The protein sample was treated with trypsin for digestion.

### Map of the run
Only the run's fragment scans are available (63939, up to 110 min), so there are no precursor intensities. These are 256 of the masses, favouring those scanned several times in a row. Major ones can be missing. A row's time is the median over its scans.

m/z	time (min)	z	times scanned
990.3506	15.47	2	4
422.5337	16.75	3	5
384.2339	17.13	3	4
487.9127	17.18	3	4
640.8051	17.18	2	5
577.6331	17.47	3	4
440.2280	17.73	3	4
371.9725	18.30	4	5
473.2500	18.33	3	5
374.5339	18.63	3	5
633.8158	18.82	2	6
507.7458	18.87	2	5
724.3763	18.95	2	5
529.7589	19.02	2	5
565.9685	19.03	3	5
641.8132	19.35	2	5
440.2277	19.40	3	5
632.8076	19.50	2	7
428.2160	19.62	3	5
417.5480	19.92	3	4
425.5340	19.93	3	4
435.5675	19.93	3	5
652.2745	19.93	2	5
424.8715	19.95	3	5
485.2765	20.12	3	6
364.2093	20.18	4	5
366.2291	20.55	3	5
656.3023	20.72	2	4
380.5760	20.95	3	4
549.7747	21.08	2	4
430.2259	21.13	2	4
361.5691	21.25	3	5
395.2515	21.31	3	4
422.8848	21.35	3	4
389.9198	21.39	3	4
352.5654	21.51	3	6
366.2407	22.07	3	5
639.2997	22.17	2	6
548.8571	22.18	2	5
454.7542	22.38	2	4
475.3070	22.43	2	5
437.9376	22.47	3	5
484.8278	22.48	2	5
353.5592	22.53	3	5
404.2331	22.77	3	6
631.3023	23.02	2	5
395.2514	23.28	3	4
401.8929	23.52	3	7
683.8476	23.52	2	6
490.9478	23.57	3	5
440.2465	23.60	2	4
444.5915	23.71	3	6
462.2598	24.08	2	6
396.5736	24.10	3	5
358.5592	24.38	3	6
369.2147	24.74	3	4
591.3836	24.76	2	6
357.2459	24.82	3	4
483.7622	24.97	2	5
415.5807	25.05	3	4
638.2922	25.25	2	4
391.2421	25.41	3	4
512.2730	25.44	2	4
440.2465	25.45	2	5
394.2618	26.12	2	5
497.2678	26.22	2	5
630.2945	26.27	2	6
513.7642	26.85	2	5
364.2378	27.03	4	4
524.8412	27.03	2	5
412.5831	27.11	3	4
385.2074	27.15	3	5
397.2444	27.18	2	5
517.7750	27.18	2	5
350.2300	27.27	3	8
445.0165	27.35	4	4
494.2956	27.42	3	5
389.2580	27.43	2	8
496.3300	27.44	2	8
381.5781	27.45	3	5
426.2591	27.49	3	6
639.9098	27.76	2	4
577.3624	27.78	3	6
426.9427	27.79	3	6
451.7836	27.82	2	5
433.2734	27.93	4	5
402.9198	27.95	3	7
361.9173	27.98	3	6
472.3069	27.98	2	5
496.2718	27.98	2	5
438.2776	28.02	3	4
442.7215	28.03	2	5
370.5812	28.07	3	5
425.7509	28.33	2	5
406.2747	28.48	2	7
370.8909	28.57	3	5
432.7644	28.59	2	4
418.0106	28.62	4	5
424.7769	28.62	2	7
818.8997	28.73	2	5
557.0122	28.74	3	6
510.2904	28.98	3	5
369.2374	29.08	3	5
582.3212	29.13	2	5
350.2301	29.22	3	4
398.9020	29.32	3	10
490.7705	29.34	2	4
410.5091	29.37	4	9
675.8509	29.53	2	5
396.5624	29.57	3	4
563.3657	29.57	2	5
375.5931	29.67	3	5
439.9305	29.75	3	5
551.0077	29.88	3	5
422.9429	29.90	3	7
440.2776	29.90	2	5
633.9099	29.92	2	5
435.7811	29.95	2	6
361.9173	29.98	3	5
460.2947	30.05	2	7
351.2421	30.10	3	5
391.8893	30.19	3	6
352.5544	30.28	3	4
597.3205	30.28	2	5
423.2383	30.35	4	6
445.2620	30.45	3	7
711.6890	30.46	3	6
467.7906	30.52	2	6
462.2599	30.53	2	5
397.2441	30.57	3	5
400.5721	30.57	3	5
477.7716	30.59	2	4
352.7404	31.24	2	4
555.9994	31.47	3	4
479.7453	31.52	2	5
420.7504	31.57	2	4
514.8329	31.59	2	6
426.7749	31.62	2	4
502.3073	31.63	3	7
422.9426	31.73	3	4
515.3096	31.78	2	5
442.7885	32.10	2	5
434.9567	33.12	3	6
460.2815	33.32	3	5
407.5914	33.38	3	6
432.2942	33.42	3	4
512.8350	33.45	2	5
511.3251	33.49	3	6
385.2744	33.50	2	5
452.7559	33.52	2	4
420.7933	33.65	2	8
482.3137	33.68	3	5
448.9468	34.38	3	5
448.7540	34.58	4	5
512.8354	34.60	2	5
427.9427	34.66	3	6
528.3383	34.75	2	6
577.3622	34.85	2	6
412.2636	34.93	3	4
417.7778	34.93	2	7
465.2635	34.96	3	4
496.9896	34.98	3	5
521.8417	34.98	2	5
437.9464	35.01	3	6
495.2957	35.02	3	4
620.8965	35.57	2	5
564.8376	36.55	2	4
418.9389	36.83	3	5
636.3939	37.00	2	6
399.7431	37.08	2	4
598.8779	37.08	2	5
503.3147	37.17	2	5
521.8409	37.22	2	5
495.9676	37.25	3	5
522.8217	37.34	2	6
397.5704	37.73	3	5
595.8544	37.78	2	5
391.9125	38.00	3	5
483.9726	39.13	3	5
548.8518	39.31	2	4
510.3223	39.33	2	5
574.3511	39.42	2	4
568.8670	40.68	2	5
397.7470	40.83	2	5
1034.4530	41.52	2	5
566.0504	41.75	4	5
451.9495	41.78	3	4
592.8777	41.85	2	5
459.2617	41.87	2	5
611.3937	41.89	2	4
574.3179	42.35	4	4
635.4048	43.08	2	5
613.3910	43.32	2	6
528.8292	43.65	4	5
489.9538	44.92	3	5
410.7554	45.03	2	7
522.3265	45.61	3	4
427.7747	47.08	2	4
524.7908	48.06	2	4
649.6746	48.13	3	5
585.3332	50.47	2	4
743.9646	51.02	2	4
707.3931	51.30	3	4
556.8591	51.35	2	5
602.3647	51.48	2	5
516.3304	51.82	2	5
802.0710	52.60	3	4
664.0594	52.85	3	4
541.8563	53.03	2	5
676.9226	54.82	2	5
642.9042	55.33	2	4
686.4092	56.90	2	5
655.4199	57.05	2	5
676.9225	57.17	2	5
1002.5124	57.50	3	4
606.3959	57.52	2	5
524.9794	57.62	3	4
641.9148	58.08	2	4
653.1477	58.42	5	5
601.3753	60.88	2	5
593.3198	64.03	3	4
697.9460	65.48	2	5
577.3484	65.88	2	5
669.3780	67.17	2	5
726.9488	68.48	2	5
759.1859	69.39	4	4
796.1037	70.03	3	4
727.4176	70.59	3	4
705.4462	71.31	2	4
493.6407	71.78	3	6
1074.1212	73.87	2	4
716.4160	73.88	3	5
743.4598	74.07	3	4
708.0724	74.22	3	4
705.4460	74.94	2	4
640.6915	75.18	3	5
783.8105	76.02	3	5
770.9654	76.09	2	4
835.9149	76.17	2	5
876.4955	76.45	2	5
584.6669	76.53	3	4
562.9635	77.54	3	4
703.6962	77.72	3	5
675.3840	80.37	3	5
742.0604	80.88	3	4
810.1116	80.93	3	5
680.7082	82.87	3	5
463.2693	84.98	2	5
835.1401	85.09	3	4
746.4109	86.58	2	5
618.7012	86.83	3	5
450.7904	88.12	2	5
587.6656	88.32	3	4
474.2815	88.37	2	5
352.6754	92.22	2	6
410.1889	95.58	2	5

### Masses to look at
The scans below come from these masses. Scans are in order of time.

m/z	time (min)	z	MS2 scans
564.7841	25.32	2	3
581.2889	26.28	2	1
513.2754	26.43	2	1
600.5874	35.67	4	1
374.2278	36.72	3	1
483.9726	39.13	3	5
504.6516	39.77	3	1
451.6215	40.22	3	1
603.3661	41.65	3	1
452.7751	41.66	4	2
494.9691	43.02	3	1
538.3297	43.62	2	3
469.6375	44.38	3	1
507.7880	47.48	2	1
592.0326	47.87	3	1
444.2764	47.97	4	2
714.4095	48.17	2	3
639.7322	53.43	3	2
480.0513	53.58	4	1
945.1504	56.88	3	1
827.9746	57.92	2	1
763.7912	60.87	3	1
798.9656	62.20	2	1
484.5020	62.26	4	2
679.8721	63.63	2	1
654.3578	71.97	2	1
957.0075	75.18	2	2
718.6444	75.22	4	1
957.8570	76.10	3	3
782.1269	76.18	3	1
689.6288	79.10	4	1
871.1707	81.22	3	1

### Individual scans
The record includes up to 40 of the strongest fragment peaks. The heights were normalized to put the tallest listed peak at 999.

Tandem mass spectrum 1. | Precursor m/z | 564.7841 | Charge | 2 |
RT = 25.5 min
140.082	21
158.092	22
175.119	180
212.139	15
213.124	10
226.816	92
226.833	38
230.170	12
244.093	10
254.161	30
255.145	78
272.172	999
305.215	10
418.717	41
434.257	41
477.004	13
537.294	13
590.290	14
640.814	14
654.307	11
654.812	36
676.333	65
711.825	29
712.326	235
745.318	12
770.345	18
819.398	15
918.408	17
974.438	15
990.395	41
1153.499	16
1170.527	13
Candidate sequences: no peptide assigned

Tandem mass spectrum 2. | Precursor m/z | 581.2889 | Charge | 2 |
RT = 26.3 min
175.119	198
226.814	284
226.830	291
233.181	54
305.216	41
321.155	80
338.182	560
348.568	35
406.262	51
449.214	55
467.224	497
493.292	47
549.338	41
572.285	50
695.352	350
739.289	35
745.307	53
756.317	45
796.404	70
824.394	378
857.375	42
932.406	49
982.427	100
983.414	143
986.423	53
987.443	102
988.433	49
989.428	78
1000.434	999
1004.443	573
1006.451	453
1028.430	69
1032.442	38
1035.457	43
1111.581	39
Candidate sequences:
* [TMTpro]-TSSDEYR (0.99)
Ion assignments: y1 175.119, intact tag 305.216, y2-NH3 321.155, y2 338.182, b1 406.262, y3-H2O 449.214, y3 467.224, b2 493.292, prec-H2O²⁺ 572.285, b4 695.352, y6-NH3 739.289, y6 756.317, a5 796.404, b5 824.394

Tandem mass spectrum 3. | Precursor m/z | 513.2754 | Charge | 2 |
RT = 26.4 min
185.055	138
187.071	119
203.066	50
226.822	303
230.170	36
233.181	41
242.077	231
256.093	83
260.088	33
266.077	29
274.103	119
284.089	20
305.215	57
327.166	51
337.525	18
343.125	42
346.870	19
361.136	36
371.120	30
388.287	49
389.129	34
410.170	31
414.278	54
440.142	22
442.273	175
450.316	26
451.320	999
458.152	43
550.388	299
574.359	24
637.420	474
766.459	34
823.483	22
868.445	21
Candidate sequences:
* DSGESVK[TMTpro] (0.99)
Ion assignments: b2-H2O 185.055, internal GE 187.071, b2 203.066, b3-H2O 242.077, internal SGE-H2O 256.093, b3 260.088, internal SGE 274.103, intact tag 305.215, a4 361.136, b4-H2O 371.120, b4 389.129, y1 451.320, b5-H2O 458.152, y2 550.388, y3 637.420, y4 766.459, y5 823.483

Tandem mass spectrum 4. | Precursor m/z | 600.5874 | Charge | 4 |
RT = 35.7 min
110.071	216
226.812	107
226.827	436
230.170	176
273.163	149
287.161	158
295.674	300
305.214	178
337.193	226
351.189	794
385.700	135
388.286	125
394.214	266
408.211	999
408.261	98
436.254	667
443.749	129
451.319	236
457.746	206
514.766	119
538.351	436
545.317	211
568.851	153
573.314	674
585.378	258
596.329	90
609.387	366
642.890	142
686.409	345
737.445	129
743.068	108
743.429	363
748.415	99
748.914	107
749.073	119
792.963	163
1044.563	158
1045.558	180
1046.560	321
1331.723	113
Candidate sequences:
* [TMTpro]-MHQNVNSDK[TMTpro]QASK[TMTpro] (0.99)
Ion assignments: H immonium 110.071, b2²⁺ 287.161, intact tag 305.214, b3²⁺ 351.189, b4²⁺ 408.211, a1 408.261, b1 436.254, y1 451.319, b5²⁺ 457.746, b6²⁺ 514.766, y2 538.351, a2 545.317, b2 573.314, y5²⁺ 585.378, prec-NH3⁴⁺ 596.329, y3 609.387, y6²⁺ 642.890, y7²⁺ 686.409, y4 737.445, y8²⁺ 743.429, y9²⁺ 792.963

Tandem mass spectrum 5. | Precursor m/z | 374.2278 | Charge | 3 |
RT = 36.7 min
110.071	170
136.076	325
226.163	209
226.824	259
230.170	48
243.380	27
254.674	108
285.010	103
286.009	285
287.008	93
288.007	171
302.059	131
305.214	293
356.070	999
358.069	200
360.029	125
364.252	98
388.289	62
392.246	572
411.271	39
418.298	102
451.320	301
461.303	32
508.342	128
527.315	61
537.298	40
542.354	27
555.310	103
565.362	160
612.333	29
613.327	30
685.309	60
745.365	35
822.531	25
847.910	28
Candidate sequences: unassigned

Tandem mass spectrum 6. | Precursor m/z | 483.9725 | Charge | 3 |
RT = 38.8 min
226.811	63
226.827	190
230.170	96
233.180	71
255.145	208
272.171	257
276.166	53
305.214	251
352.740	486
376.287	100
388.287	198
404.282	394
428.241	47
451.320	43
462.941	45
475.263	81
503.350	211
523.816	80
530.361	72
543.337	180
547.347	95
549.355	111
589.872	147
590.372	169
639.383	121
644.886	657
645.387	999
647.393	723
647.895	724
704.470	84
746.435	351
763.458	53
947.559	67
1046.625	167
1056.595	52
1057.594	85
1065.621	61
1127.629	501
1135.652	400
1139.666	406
Candidate sequences:
* [TMTpro]-VVQDK[TMTpro]PR (0.90)
Ion assignments: y2-NH3 255.145, y2 272.171, intact tag 305.214, y3²⁺ 352.740, a1 376.287, b1 404.282, b2 503.350, y6²⁺ 523.816, b5²⁺ 589.872, b5²⁺ iso1 590.372, internal DK[TMTpro]P 645.387, y3 704.470, b4 746.435, y5 947.559, y6 1046.625

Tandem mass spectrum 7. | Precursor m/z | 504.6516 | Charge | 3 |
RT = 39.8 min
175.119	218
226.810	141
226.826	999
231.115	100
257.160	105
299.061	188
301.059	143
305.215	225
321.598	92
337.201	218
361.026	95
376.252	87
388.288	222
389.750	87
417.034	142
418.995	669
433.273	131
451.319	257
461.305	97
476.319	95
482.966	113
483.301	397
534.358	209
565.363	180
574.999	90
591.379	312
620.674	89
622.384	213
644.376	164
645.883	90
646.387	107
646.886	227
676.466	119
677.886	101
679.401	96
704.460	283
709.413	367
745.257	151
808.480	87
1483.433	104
Candidate sequences:
* TK[TMTpro]GLVSGGGK[TMTpro] (0.99)
Ion assignments: intact tag 305.215, y1 451.319, b2 534.358, y3 565.363, b3 591.379, y4 622.384, a4 676.466, b4 704.460, y5 709.413, y6 808.480

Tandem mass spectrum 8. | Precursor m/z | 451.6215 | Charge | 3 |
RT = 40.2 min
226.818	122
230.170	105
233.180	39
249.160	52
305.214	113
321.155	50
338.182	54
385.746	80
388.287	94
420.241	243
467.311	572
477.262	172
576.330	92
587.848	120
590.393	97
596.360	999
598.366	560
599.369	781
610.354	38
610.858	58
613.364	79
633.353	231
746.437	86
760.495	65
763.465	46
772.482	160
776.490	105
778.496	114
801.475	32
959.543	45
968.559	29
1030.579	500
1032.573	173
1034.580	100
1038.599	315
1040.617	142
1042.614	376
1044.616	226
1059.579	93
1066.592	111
Candidate sequences:
* [TMTpro]-DGVGIK[TMTpro]R (0.98)
Ion assignments: intact tag 305.214, b1 420.241, y6²⁺ 467.311, b2 477.262, b3 576.330, y2-NH3 590.393, b4 633.353, b5 746.437, y4-NH3 760.495

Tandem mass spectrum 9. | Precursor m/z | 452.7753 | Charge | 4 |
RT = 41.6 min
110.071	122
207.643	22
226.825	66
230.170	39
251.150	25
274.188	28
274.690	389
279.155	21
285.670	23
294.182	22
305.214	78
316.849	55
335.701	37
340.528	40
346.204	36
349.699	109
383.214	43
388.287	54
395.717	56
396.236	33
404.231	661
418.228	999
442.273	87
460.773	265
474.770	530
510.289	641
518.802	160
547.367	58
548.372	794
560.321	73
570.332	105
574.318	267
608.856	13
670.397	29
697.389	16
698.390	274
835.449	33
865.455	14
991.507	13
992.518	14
Candidate sequences:
* [TMTpro]-HQQHLAQLPK[TMTpro] (0.99)
Ion assignments: H immonium 110.071, internal HL 251.150, y2²⁺ 274.690, b4³⁺ 279.155, b2²⁺ 285.670, intact tag 305.214, b5³⁺ 316.849, b6³⁺ 340.528, b3²⁺ 349.699, b7³⁺ 383.214, b4²⁺ 418.228, b1 442.273, b5²⁺ 474.770, b6²⁺ 510.289, y2 548.372, b2 570.332, b7²⁺ 574.318, a3 670.397, b3 698.390, b4 835.449

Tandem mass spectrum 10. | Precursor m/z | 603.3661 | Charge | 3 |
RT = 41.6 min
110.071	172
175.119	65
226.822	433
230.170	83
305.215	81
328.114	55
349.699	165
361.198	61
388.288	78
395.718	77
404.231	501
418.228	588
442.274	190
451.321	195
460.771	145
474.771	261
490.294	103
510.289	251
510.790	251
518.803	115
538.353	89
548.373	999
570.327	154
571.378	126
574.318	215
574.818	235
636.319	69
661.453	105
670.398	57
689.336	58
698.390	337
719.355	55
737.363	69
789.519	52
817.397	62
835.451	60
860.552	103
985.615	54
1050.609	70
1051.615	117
Same neutral mass as scan 9, at another charge and at about the same time. Shared peaks include scan 9's b3, b3²⁺, b4, b4²⁺, b5²⁺, b6²⁺, b7²⁺ and y2.
Candidate sequences:
* [TMTpro]-HQQHLAQLPK[TMTpro] (0.99)
Ion assignments: H immonium 110.071, intact tag 305.215, b3²⁺ 349.699, b4²⁺ 418.228, b1 442.274, y1 451.321, b5²⁺ 474.771, b6²⁺ 510.289, b6²⁺ iso1 510.790, y2 548.373, b2 570.327, b7²⁺ 574.318, b7²⁺ iso1 574.818, y3 661.453, a3 670.398, b3 698.390, y4 789.519, b4 835.451, y5 860.552

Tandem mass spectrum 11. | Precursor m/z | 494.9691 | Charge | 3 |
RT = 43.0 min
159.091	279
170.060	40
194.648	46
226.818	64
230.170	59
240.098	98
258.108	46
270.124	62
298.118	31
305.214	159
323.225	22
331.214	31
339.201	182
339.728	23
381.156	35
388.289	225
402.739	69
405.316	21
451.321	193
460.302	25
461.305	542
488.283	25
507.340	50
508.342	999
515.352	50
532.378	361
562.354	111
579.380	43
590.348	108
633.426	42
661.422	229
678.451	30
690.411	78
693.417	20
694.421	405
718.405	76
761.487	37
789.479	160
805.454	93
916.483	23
Candidate sequences:
* VK[TMTpro]EQWGK[TMTpro] (0.98)
Ion assignments: W immonium 159.091, internal EQ-H2O 240.098, internal EQ 258.108, intact tag 305.214, b3²⁺ 331.214, y3-NH3²⁺ 339.201, y1 451.321, b5²⁺ 488.283, y2 508.342, b2-NH3 515.352, b2 532.378, internal K[TMTpro]E 562.354, a3 633.426, b3 661.422, internal K[TMTpro]EQ 690.411, y3 694.421, a4 761.487, b4 789.479, y4-NH3 805.454

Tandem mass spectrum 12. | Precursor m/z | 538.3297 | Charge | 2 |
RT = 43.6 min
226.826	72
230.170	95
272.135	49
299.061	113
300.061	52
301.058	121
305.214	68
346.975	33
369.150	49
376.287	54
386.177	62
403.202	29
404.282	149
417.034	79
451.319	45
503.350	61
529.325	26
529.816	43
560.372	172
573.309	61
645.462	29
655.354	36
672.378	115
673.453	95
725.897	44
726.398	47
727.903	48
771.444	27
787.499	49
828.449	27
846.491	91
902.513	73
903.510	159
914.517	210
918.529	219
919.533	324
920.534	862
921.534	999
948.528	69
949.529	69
Candidate sequences:
* [TMTpro]-VVGINNR (0.99)
Ion assignments: y2-NH3 272.135, intact tag 305.214, a1 376.287, y3-NH3 386.177, y3 403.202, b1 404.282, b2 503.350, prec-H2O²⁺ 529.325, prec-NH3²⁺ 529.816, b3 560.372, y5 573.309, a4 645.462, y6-NH3 655.354, y6 672.378, b4 673.453, b5 787.499

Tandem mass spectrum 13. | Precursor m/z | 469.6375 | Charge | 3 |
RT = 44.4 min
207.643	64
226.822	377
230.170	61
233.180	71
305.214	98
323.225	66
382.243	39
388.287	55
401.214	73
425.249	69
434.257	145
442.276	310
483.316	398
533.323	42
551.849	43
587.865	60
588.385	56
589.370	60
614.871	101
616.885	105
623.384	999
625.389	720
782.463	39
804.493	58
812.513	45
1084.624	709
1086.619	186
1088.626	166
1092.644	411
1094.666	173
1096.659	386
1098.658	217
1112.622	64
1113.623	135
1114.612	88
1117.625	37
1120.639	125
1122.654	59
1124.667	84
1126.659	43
Candidate sequences:
* [TMTpro]-EVK[TMTpro]PLGR (0.99)
Ion assignments: intact tag 305.214, y4-NH3 425.249, b1 434.257, y4 442.276, b3²⁺ 483.316, b2 533.323, b5²⁺ 588.385

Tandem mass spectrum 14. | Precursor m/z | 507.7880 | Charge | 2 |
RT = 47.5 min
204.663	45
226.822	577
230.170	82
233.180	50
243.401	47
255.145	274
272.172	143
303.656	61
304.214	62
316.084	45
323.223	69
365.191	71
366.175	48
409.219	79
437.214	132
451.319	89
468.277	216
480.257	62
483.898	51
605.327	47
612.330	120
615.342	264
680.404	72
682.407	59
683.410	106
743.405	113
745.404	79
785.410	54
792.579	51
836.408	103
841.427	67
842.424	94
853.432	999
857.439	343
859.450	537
Candidate sequences: none found

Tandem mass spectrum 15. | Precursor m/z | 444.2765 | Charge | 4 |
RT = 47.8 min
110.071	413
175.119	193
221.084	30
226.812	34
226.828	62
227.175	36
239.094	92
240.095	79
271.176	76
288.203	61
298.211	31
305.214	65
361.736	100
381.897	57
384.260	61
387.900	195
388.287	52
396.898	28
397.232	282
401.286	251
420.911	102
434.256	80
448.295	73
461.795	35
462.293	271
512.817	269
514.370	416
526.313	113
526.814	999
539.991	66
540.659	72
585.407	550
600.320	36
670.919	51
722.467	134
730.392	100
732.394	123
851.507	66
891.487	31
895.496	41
Candidate sequences:
* [TMTpro]-EGK[TMTpro]EHAILLR (0.99)
Ion assignments: H immonium 110.071, y1 175.119, internal IL 227.175, y2-NH3 271.176, y2 288.203, internal AIL 298.211, intact tag 305.214, y6²⁺ 361.736, y3-NH3 384.260, b5³⁺ 397.232, y3 401.286, b6³⁺ 420.911, b1 434.256, b3²⁺ 462.293, y4 514.370, b4²⁺ 526.814, y5 585.407, y9²⁺ 670.919, y6 722.467, y7 851.507

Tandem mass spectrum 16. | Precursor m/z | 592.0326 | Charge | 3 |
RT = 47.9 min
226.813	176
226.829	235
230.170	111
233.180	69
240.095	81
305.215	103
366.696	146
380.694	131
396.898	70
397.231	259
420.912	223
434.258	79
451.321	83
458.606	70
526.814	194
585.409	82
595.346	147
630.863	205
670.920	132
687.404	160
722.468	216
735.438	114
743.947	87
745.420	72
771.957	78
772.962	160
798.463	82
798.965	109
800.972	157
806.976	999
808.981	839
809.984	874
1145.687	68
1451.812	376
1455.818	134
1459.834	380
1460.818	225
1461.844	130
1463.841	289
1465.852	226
Same neutral mass as scan 15, at another charge and at about the same time. Shared peaks include that scan's b1, b4²⁺, y5, y6 and y9²⁺.
Candidate sequences:
* [TMTpro]-EGK[TMTpro]EHAILLR (0.99)
Ion assignments: intact tag 305.215, b1 434.258, b4²⁺ 526.814, y5 585.409, b5²⁺ 595.346, b6²⁺ 630.863, y9²⁺ 670.920, b7²⁺ 687.404, y6 722.468, b8-NH3²⁺ 735.438, b8²⁺ 743.947

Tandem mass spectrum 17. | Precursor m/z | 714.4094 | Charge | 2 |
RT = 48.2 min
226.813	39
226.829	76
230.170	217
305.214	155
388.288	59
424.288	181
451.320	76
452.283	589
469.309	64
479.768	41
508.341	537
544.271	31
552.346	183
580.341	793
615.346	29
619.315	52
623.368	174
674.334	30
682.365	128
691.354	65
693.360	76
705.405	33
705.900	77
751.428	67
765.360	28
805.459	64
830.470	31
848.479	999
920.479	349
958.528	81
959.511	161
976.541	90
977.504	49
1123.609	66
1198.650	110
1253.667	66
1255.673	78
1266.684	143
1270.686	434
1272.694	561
Candidate sequences:
* [TMTpro]-FQPQDGK[TMTpro] (0.99)
Ion assignments: intact tag 305.214, a1 424.288, y1 451.320, b1 452.283, y6-H2O²⁺ 479.768, y2 508.341, a2 552.346, b2 580.341, y3 623.368, prec-H2O²⁺ 705.405, prec-NH3²⁺ 705.900, y4 751.428, b4 805.459, y5-H2O 830.470, y5 848.479, b5 920.479, y6-H2O 958.528, y6-NH3 959.511, y6 976.541, b6 977.504

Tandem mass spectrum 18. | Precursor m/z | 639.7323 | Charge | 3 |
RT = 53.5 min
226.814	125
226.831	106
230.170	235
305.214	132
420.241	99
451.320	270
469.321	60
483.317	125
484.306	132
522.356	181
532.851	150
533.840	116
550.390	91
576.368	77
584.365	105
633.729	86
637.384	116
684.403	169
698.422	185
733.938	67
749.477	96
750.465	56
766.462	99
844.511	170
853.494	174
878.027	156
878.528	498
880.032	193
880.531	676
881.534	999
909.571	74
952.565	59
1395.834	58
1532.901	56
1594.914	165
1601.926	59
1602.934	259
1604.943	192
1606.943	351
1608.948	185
Candidate sequences:
* [TMTpro]-DK[TMTpro]LVSSEVK[TMTpro] (0.99)
Ion assignments: intact tag 305.214, b1 420.241, y1 451.320, b3²⁺ 483.317, b4²⁺ 532.851, y2 550.390, b5²⁺ 576.368, prec-H2O³⁺ 633.729, b7²⁺ 684.403, b8²⁺ 733.938, y8²⁺ 749.477, y4 766.462, y5 853.494, y6 952.565

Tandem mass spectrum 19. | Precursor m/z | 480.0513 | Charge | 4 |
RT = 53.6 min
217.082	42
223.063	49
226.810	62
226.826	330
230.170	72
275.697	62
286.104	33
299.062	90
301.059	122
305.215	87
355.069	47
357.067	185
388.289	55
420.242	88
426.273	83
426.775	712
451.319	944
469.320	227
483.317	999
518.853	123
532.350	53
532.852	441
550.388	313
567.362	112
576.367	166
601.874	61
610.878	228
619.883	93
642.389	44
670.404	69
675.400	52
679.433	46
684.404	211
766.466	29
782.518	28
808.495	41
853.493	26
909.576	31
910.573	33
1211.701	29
Same neutral mass as scan 18, at another charge and at about the same time. The peaks in common include scan 18's b3²⁺, b4²⁺, b5²⁺, b7²⁺, y1, y2, y4 and y5.
Candidate sequences:
* [TMTpro]-DK[TMTpro]LVSSEVK[TMTpro] (0.99)
Ion assignments: internal SE 217.082, y2²⁺ 275.697, intact tag 305.215, b1 420.242, b2²⁺ 426.775, y1 451.319, b3²⁺ 483.317, b4²⁺ 532.852, y2 550.388, b5-H2O²⁺ 567.362, b5²⁺ 576.367, b6-H2O²⁺ 610.878, b6²⁺ 619.883, b7-H2O²⁺ 675.400, y3 679.433, b7²⁺ 684.404, y4 766.466, y5 853.493

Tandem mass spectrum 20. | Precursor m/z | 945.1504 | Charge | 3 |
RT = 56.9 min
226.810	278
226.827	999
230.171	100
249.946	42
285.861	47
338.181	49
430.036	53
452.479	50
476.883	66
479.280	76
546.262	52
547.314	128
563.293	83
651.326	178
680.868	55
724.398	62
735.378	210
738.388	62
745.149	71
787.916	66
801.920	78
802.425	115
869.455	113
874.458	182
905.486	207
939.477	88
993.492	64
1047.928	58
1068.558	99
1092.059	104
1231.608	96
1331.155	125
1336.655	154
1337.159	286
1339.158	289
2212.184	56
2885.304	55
Candidate sequences:
* [TMTpro]-SSGDYNK[TMTpro]NQYYGITAGPAYR (0.99)
Ion assignments: y2 338.181, b2 479.280, y5-NH3 546.262, y5 563.293, b4 651.326, b7²⁺ 680.868, y7 735.378, b9²⁺ 801.920, b9²⁺ iso1 802.425, y9 905.486, prec-NH3³⁺ 939.477, b12²⁺ 993.492, y10 1068.558, y16²⁺ 1092.059, y11 1231.608

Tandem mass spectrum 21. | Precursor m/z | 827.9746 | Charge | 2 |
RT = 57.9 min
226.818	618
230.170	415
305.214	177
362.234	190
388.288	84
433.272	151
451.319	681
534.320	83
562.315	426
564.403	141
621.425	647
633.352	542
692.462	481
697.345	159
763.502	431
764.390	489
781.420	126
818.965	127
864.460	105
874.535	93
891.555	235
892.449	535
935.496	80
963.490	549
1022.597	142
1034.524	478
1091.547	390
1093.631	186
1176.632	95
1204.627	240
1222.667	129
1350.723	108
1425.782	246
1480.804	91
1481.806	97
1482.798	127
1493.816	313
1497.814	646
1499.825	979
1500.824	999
Candidate sequences:
* [TMTpro]-GAEAMQAAGLK[TMTpro] (0.99)
Ion assignments: intact tag 305.214, b1 362.234, b2 433.272, y1 451.319, a3 534.320, b3 562.315, y2 564.403, y3 621.425, b4 633.352, y4 692.462, y5 763.502, b5 764.390, prec-H2O²⁺ 818.965, a6 864.460, y6-NH3 874.535, y6 891.555, b6 892.449, a7 935.496, b7 963.490, y7 1022.597, b8 1034.524, b9 1091.547, y8 1093.631, a10 1176.632, b10 1204.627, y9 1222.667

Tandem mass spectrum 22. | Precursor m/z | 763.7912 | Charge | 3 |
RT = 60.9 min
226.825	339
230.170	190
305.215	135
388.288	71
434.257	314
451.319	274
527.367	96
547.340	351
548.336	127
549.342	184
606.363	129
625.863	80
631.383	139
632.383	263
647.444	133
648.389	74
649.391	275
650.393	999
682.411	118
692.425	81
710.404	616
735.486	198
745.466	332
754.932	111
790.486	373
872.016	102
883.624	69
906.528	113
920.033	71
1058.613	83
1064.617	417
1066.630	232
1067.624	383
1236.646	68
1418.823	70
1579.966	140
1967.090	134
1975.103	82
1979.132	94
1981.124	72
Candidate sequences:
* [TMTpro]-ELYPVNSEVAK[TMTpro]K[TMTpro] (0.99)
Ion assignments: intact tag 305.215, b1 434.257, y1 451.319, y4²⁺ 527.367, b2 547.340, a3 682.411, y7²⁺ 692.425, b3 710.404, y9²⁺ 790.486, y10²⁺ 872.016, y2 883.624, b5 906.528, b11²⁺ 920.033, b8 1236.646, y9 1579.966

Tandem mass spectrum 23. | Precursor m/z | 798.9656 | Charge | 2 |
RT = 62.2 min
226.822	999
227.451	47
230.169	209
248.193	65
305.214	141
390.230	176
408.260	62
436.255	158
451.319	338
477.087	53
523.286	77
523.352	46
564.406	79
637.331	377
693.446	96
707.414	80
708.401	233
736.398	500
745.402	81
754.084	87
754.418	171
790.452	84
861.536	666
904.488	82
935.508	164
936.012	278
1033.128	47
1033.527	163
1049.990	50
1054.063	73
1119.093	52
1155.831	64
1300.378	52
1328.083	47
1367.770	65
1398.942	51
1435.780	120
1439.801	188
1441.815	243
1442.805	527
Candidate sequences:
* [TMTpro]-MSNVPAELK[TMTpro] (0.99)
Ion assignments: intact tag 305.214, a1 408.260, b1 436.255, y1 451.319, b2 523.286, y2 564.406, b3 637.331, y3 693.446, a4 708.401, b4 736.398, prec-NH3²⁺ 790.452, y5 861.536, b6 904.488, b7 1033.527

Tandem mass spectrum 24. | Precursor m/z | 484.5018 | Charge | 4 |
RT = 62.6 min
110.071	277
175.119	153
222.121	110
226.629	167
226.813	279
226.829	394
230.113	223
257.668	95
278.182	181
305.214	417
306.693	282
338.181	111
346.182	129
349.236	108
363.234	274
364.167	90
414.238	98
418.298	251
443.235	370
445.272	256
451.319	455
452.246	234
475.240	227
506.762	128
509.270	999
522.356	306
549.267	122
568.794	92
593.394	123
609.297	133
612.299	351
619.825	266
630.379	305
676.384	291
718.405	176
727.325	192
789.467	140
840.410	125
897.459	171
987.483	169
Candidate sequences:
* [TMTpro]-M[Oxidation]GPITQFIDHHYR (0.99)
Ion assignments: H immonium 110.071, y1 175.119, intact tag 305.214, y2 338.181, y5²⁺ 364.167, b2-CH4SO 445.272, b1 452.246, y3 475.240, b2 509.270, y8-H2O²⁺ 549.267, y4 612.299, y5 727.325, y6 840.410, y7 987.483

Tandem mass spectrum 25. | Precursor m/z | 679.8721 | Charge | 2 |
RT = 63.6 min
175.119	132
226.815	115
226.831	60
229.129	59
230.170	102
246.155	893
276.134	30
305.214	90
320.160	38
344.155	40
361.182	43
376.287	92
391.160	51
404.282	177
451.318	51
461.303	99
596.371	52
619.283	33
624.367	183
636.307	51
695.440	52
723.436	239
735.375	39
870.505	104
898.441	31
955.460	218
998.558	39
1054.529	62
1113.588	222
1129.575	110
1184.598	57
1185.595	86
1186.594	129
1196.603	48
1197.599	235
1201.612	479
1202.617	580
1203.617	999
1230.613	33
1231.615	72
Candidate sequences:
* [TMTpro]-VGYVFQDAR (0.99)
Ion assignments: y1 175.119, y2-NH3 229.129, y2 246.155, internal FQ 276.134, intact tag 305.214, internal GYV 320.160, y3-NH3 344.155, y3 361.182, a1 376.287, internal FQD 391.160, b1 404.282, b2 461.303, a3 596.371, y5-NH3 619.283, b3 624.367, y5 636.307, a4 695.440, b4 723.436, y6 735.375, b5 870.505, y7 898.441, y8 955.460, b6 998.558, b7 1113.588

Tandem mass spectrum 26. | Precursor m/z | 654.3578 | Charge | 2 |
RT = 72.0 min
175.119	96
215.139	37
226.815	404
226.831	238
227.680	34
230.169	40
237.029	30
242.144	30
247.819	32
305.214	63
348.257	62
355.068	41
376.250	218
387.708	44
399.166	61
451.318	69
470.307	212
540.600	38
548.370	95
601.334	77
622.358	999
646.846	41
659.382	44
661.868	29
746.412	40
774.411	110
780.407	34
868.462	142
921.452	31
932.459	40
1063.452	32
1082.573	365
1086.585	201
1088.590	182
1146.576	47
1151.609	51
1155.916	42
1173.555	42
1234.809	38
Candidate sequences:
* [TMTpro]-APWDM[Oxidation]VLR (0.90)
Ion assignments: y1 175.119, intact tag 305.214, a1 348.257, b1 376.250, y4-CH4SO 470.307, prec-CH4SO²⁺ 622.358, b3 659.382, a4 746.412, b4 774.411, y7-CH4SO 868.462, b5 921.452, y7 932.459

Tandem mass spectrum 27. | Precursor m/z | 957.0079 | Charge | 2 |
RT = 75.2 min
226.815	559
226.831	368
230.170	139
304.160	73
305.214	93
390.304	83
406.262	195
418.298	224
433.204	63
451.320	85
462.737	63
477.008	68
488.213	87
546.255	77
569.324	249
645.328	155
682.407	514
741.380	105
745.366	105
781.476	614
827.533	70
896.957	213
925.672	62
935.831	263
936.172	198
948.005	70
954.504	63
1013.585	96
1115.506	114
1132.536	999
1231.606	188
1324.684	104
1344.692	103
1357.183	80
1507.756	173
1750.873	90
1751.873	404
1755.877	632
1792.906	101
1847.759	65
Candidate sequences:
* [TMTpro]-TYLVPNFEVGQEGR (0.90)
Ion assignments: intact tag 305.214, b1 406.262, internal PNFE 488.213, y5 546.255, b2 569.324, y6 645.328, b3 682.407, y13-H2O²⁺ 745.366, b4 781.476, prec-H2O²⁺ 948.005, y10-NH3 1115.506, y10 1132.536, y11 1231.606, y12 1344.692, y13 1507.756

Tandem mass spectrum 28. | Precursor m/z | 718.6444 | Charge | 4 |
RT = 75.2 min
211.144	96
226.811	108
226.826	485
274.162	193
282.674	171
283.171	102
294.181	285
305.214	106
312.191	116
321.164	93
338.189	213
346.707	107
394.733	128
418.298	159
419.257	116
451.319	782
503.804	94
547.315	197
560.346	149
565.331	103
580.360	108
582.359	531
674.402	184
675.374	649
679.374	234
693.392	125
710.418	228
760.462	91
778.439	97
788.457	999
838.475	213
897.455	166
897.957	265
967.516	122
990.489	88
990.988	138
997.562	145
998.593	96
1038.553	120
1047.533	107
Candidate sequences:
* [TMTpro]-NQQLPLTVSYVGQTAEGAQMK[TMTpro] (0.99)
Ion assignments: internal LP 211.144, y2-NH3²⁺ 283.171, internal PLT-H2O 294.181, intact tag 305.214, internal PLT 312.191, b1 419.257, y1 451.319, b2 547.315, y2-NH3 565.331, y2 582.359, b3 675.374, y3-NH3 693.392, y3 710.418, a4 760.462, b4 788.457, y5 838.475, y6 967.516, b6 998.593, y7 1038.553

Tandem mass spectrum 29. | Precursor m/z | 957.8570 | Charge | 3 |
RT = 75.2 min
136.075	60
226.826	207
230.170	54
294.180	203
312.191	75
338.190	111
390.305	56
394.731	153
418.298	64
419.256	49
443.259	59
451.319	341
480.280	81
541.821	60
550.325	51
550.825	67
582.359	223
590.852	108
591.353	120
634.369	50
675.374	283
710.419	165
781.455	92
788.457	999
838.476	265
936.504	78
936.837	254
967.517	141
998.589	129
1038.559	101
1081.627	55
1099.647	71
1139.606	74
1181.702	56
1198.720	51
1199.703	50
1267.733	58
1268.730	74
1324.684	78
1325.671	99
Same neutral mass as scan 28, at another charge and at about the same time. Shared peaks include scan 28's b4, b6, y1, y2, y3, y5, y6 and y7.
Candidate sequences:
* [TMTpro]-NQQLPLTVSYVGQTAEGAQMK[TMTpro] (0.99)
Ion assignments: Y immonium 136.075, internal PLT-H2O 294.180, internal PLT 312.191, b1 419.256, y1 451.319, y2 582.359, b3 675.374, y3 710.419, y4 781.455, b4 788.457, y5 838.476, y6 967.517, b6 998.589, y7 1038.559, b7-H2O 1081.627, b7 1099.647, y8 1139.606, b8 1198.720, b9-H2O 1267.733, b9-H2O iso1 1268.730, y10 1324.684

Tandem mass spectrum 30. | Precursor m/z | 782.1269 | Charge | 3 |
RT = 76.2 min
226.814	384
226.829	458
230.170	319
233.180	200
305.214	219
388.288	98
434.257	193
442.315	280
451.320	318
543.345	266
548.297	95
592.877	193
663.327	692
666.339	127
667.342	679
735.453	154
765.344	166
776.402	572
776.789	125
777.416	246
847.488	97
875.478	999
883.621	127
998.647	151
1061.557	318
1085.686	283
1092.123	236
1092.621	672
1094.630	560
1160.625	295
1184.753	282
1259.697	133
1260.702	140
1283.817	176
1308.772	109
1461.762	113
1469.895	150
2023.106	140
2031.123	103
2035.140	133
Candidate sequences:
* [TMTpro]-ENDLVWVVSDK[TMTpro]K[TMTpro] (0.99)
Ion assignments: intact tag 305.214, b1 434.257, y2²⁺ 442.315, y1 451.320, y4²⁺ 543.345, b2 548.297, y5²⁺ 592.877, b3 663.327, y7²⁺ 735.453, a5 847.488, b5 875.478, y2 883.621, y3 998.647, b6 1061.557, y4 1085.686, b7 1160.625, y5 1184.753, b8 1259.697, b8 iso1 1260.702, y6 1283.817, b10 1461.762, y7 1469.895

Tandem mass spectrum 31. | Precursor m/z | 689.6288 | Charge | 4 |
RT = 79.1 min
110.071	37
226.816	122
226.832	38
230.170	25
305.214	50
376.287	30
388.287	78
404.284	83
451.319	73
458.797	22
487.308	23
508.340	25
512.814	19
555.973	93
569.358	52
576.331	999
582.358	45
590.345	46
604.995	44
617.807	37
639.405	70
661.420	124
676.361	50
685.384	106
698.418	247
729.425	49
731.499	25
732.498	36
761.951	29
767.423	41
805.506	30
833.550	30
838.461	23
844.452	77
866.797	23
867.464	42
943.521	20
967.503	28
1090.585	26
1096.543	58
Candidate sequences:
* [TMTpro]-LGYEAEEHK[TMTpro]FVDFMK[TMTpro] (0.99)
Ion assignments: H immonium 110.071, intact tag 305.214, y1 451.319, b9³⁺ 555.973, y2 582.358, b10³⁺ 604.995, b12³⁺ 676.361, y3 729.425, y7²⁺ 761.951, b4 767.423, b5 838.461, y4 844.452, y5 943.521, b6 967.503, y6 1090.585, b7 1096.543

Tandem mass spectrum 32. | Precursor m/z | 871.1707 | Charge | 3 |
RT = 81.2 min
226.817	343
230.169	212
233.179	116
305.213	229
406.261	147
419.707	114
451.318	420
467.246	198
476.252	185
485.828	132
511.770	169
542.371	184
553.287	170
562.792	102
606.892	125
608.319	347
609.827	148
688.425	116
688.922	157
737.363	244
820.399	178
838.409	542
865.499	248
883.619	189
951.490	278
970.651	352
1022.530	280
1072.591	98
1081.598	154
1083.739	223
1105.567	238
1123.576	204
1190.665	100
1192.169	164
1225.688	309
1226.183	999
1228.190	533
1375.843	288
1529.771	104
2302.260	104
Candidate sequences:
* [TMTpro]-TSDETIATIYELSK[TMTpro]K[TMTpro] (0.99)
Ion assignments: intact tag 305.213, b1 406.261, y1 451.318, y3²⁺ 485.828, y4²⁺ 542.371, y5²⁺ 606.892, b3 608.319, y6²⁺ 688.425, y6²⁺ iso1 688.922, b4 737.363, b5-H2O 820.399, b5 838.409, prec-NH3³⁺ 865.499, y2 883.619, b6 951.490, y3 970.651, b7 1022.530, b14-NH3²⁺ 1072.591, y4 1083.739, b8-H2O 1105.567, b8 1123.576, y6 1375.843

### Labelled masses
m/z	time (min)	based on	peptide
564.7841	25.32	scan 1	unlabelled
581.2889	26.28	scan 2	[TMTpro]-TSSDEYR
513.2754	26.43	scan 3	DSGESVK[TMTpro]
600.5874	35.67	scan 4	[TMTpro]-MHQNVNSDK[TMTpro]QASK[TMTpro]
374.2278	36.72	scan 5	unlabelled
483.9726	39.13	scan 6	[TMTpro]-VVQDK[TMTpro]PR
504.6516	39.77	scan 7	TK[TMTpro]GLVSGGGK[TMTpro]
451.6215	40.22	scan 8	[TMTpro]-DGVGIK[TMTpro]R
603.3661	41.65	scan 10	[TMTpro]-HQQHLAQLPK[TMTpro]
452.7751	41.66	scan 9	[TMTpro]-HQQHLAQLPK[TMTpro]
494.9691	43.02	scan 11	VK[TMTpro]EQWGK[TMTpro]
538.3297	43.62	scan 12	[TMTpro]-VVGINNR
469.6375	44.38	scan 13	[TMTpro]-EVK[TMTpro]PLGR
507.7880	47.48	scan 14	unlabelled
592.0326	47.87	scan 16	[TMTpro]-EGK[TMTpro]EHAILLR
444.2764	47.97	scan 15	[TMTpro]-EGK[TMTpro]EHAILLR
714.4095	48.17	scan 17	[TMTpro]-FQPQDGK[TMTpro]
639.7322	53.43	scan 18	[TMTpro]-DK[TMTpro]LVSSEVK[TMTpro]
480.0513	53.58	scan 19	[TMTpro]-DK[TMTpro]LVSSEVK[TMTpro]
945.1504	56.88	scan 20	[TMTpro]-SSGDYNK[TMTpro]NQYYGITAGPAYR
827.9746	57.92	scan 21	[TMTpro]-GAEAMQAAGLK[TMTpro]
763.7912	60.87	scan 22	[TMTpro]-ELYPVNSEVAK[TMTpro]K[TMTpro]
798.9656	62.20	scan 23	[TMTpro]-MSNVPAELK[TMTpro]
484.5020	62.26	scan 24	[TMTpro]-M[Oxidation]GPITQFIDHHYR
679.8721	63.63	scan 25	[TMTpro]-VGYVFQDAR
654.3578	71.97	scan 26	[TMTpro]-APWDM[Oxidation]VLR
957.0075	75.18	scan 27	[TMTpro]-TYLVPNFEVGQEGR
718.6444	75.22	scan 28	[TMTpro]-NQQLPLTVSYVGQTAEGAQMK[TMTpro]
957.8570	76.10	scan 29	[TMTpro]-NQQLPLTVSYVGQTAEGAQMK[TMTpro]
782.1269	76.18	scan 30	[TMTpro]-ENDLVWVVSDK[TMTpro]K[TMTpro]
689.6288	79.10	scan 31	[TMTpro]-LGYEAEEHK[TMTpro]FVDFMK[TMTpro]
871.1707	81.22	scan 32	[TMTpro]-TSDETIATIYELSK[TMTpro]K[TMTpro]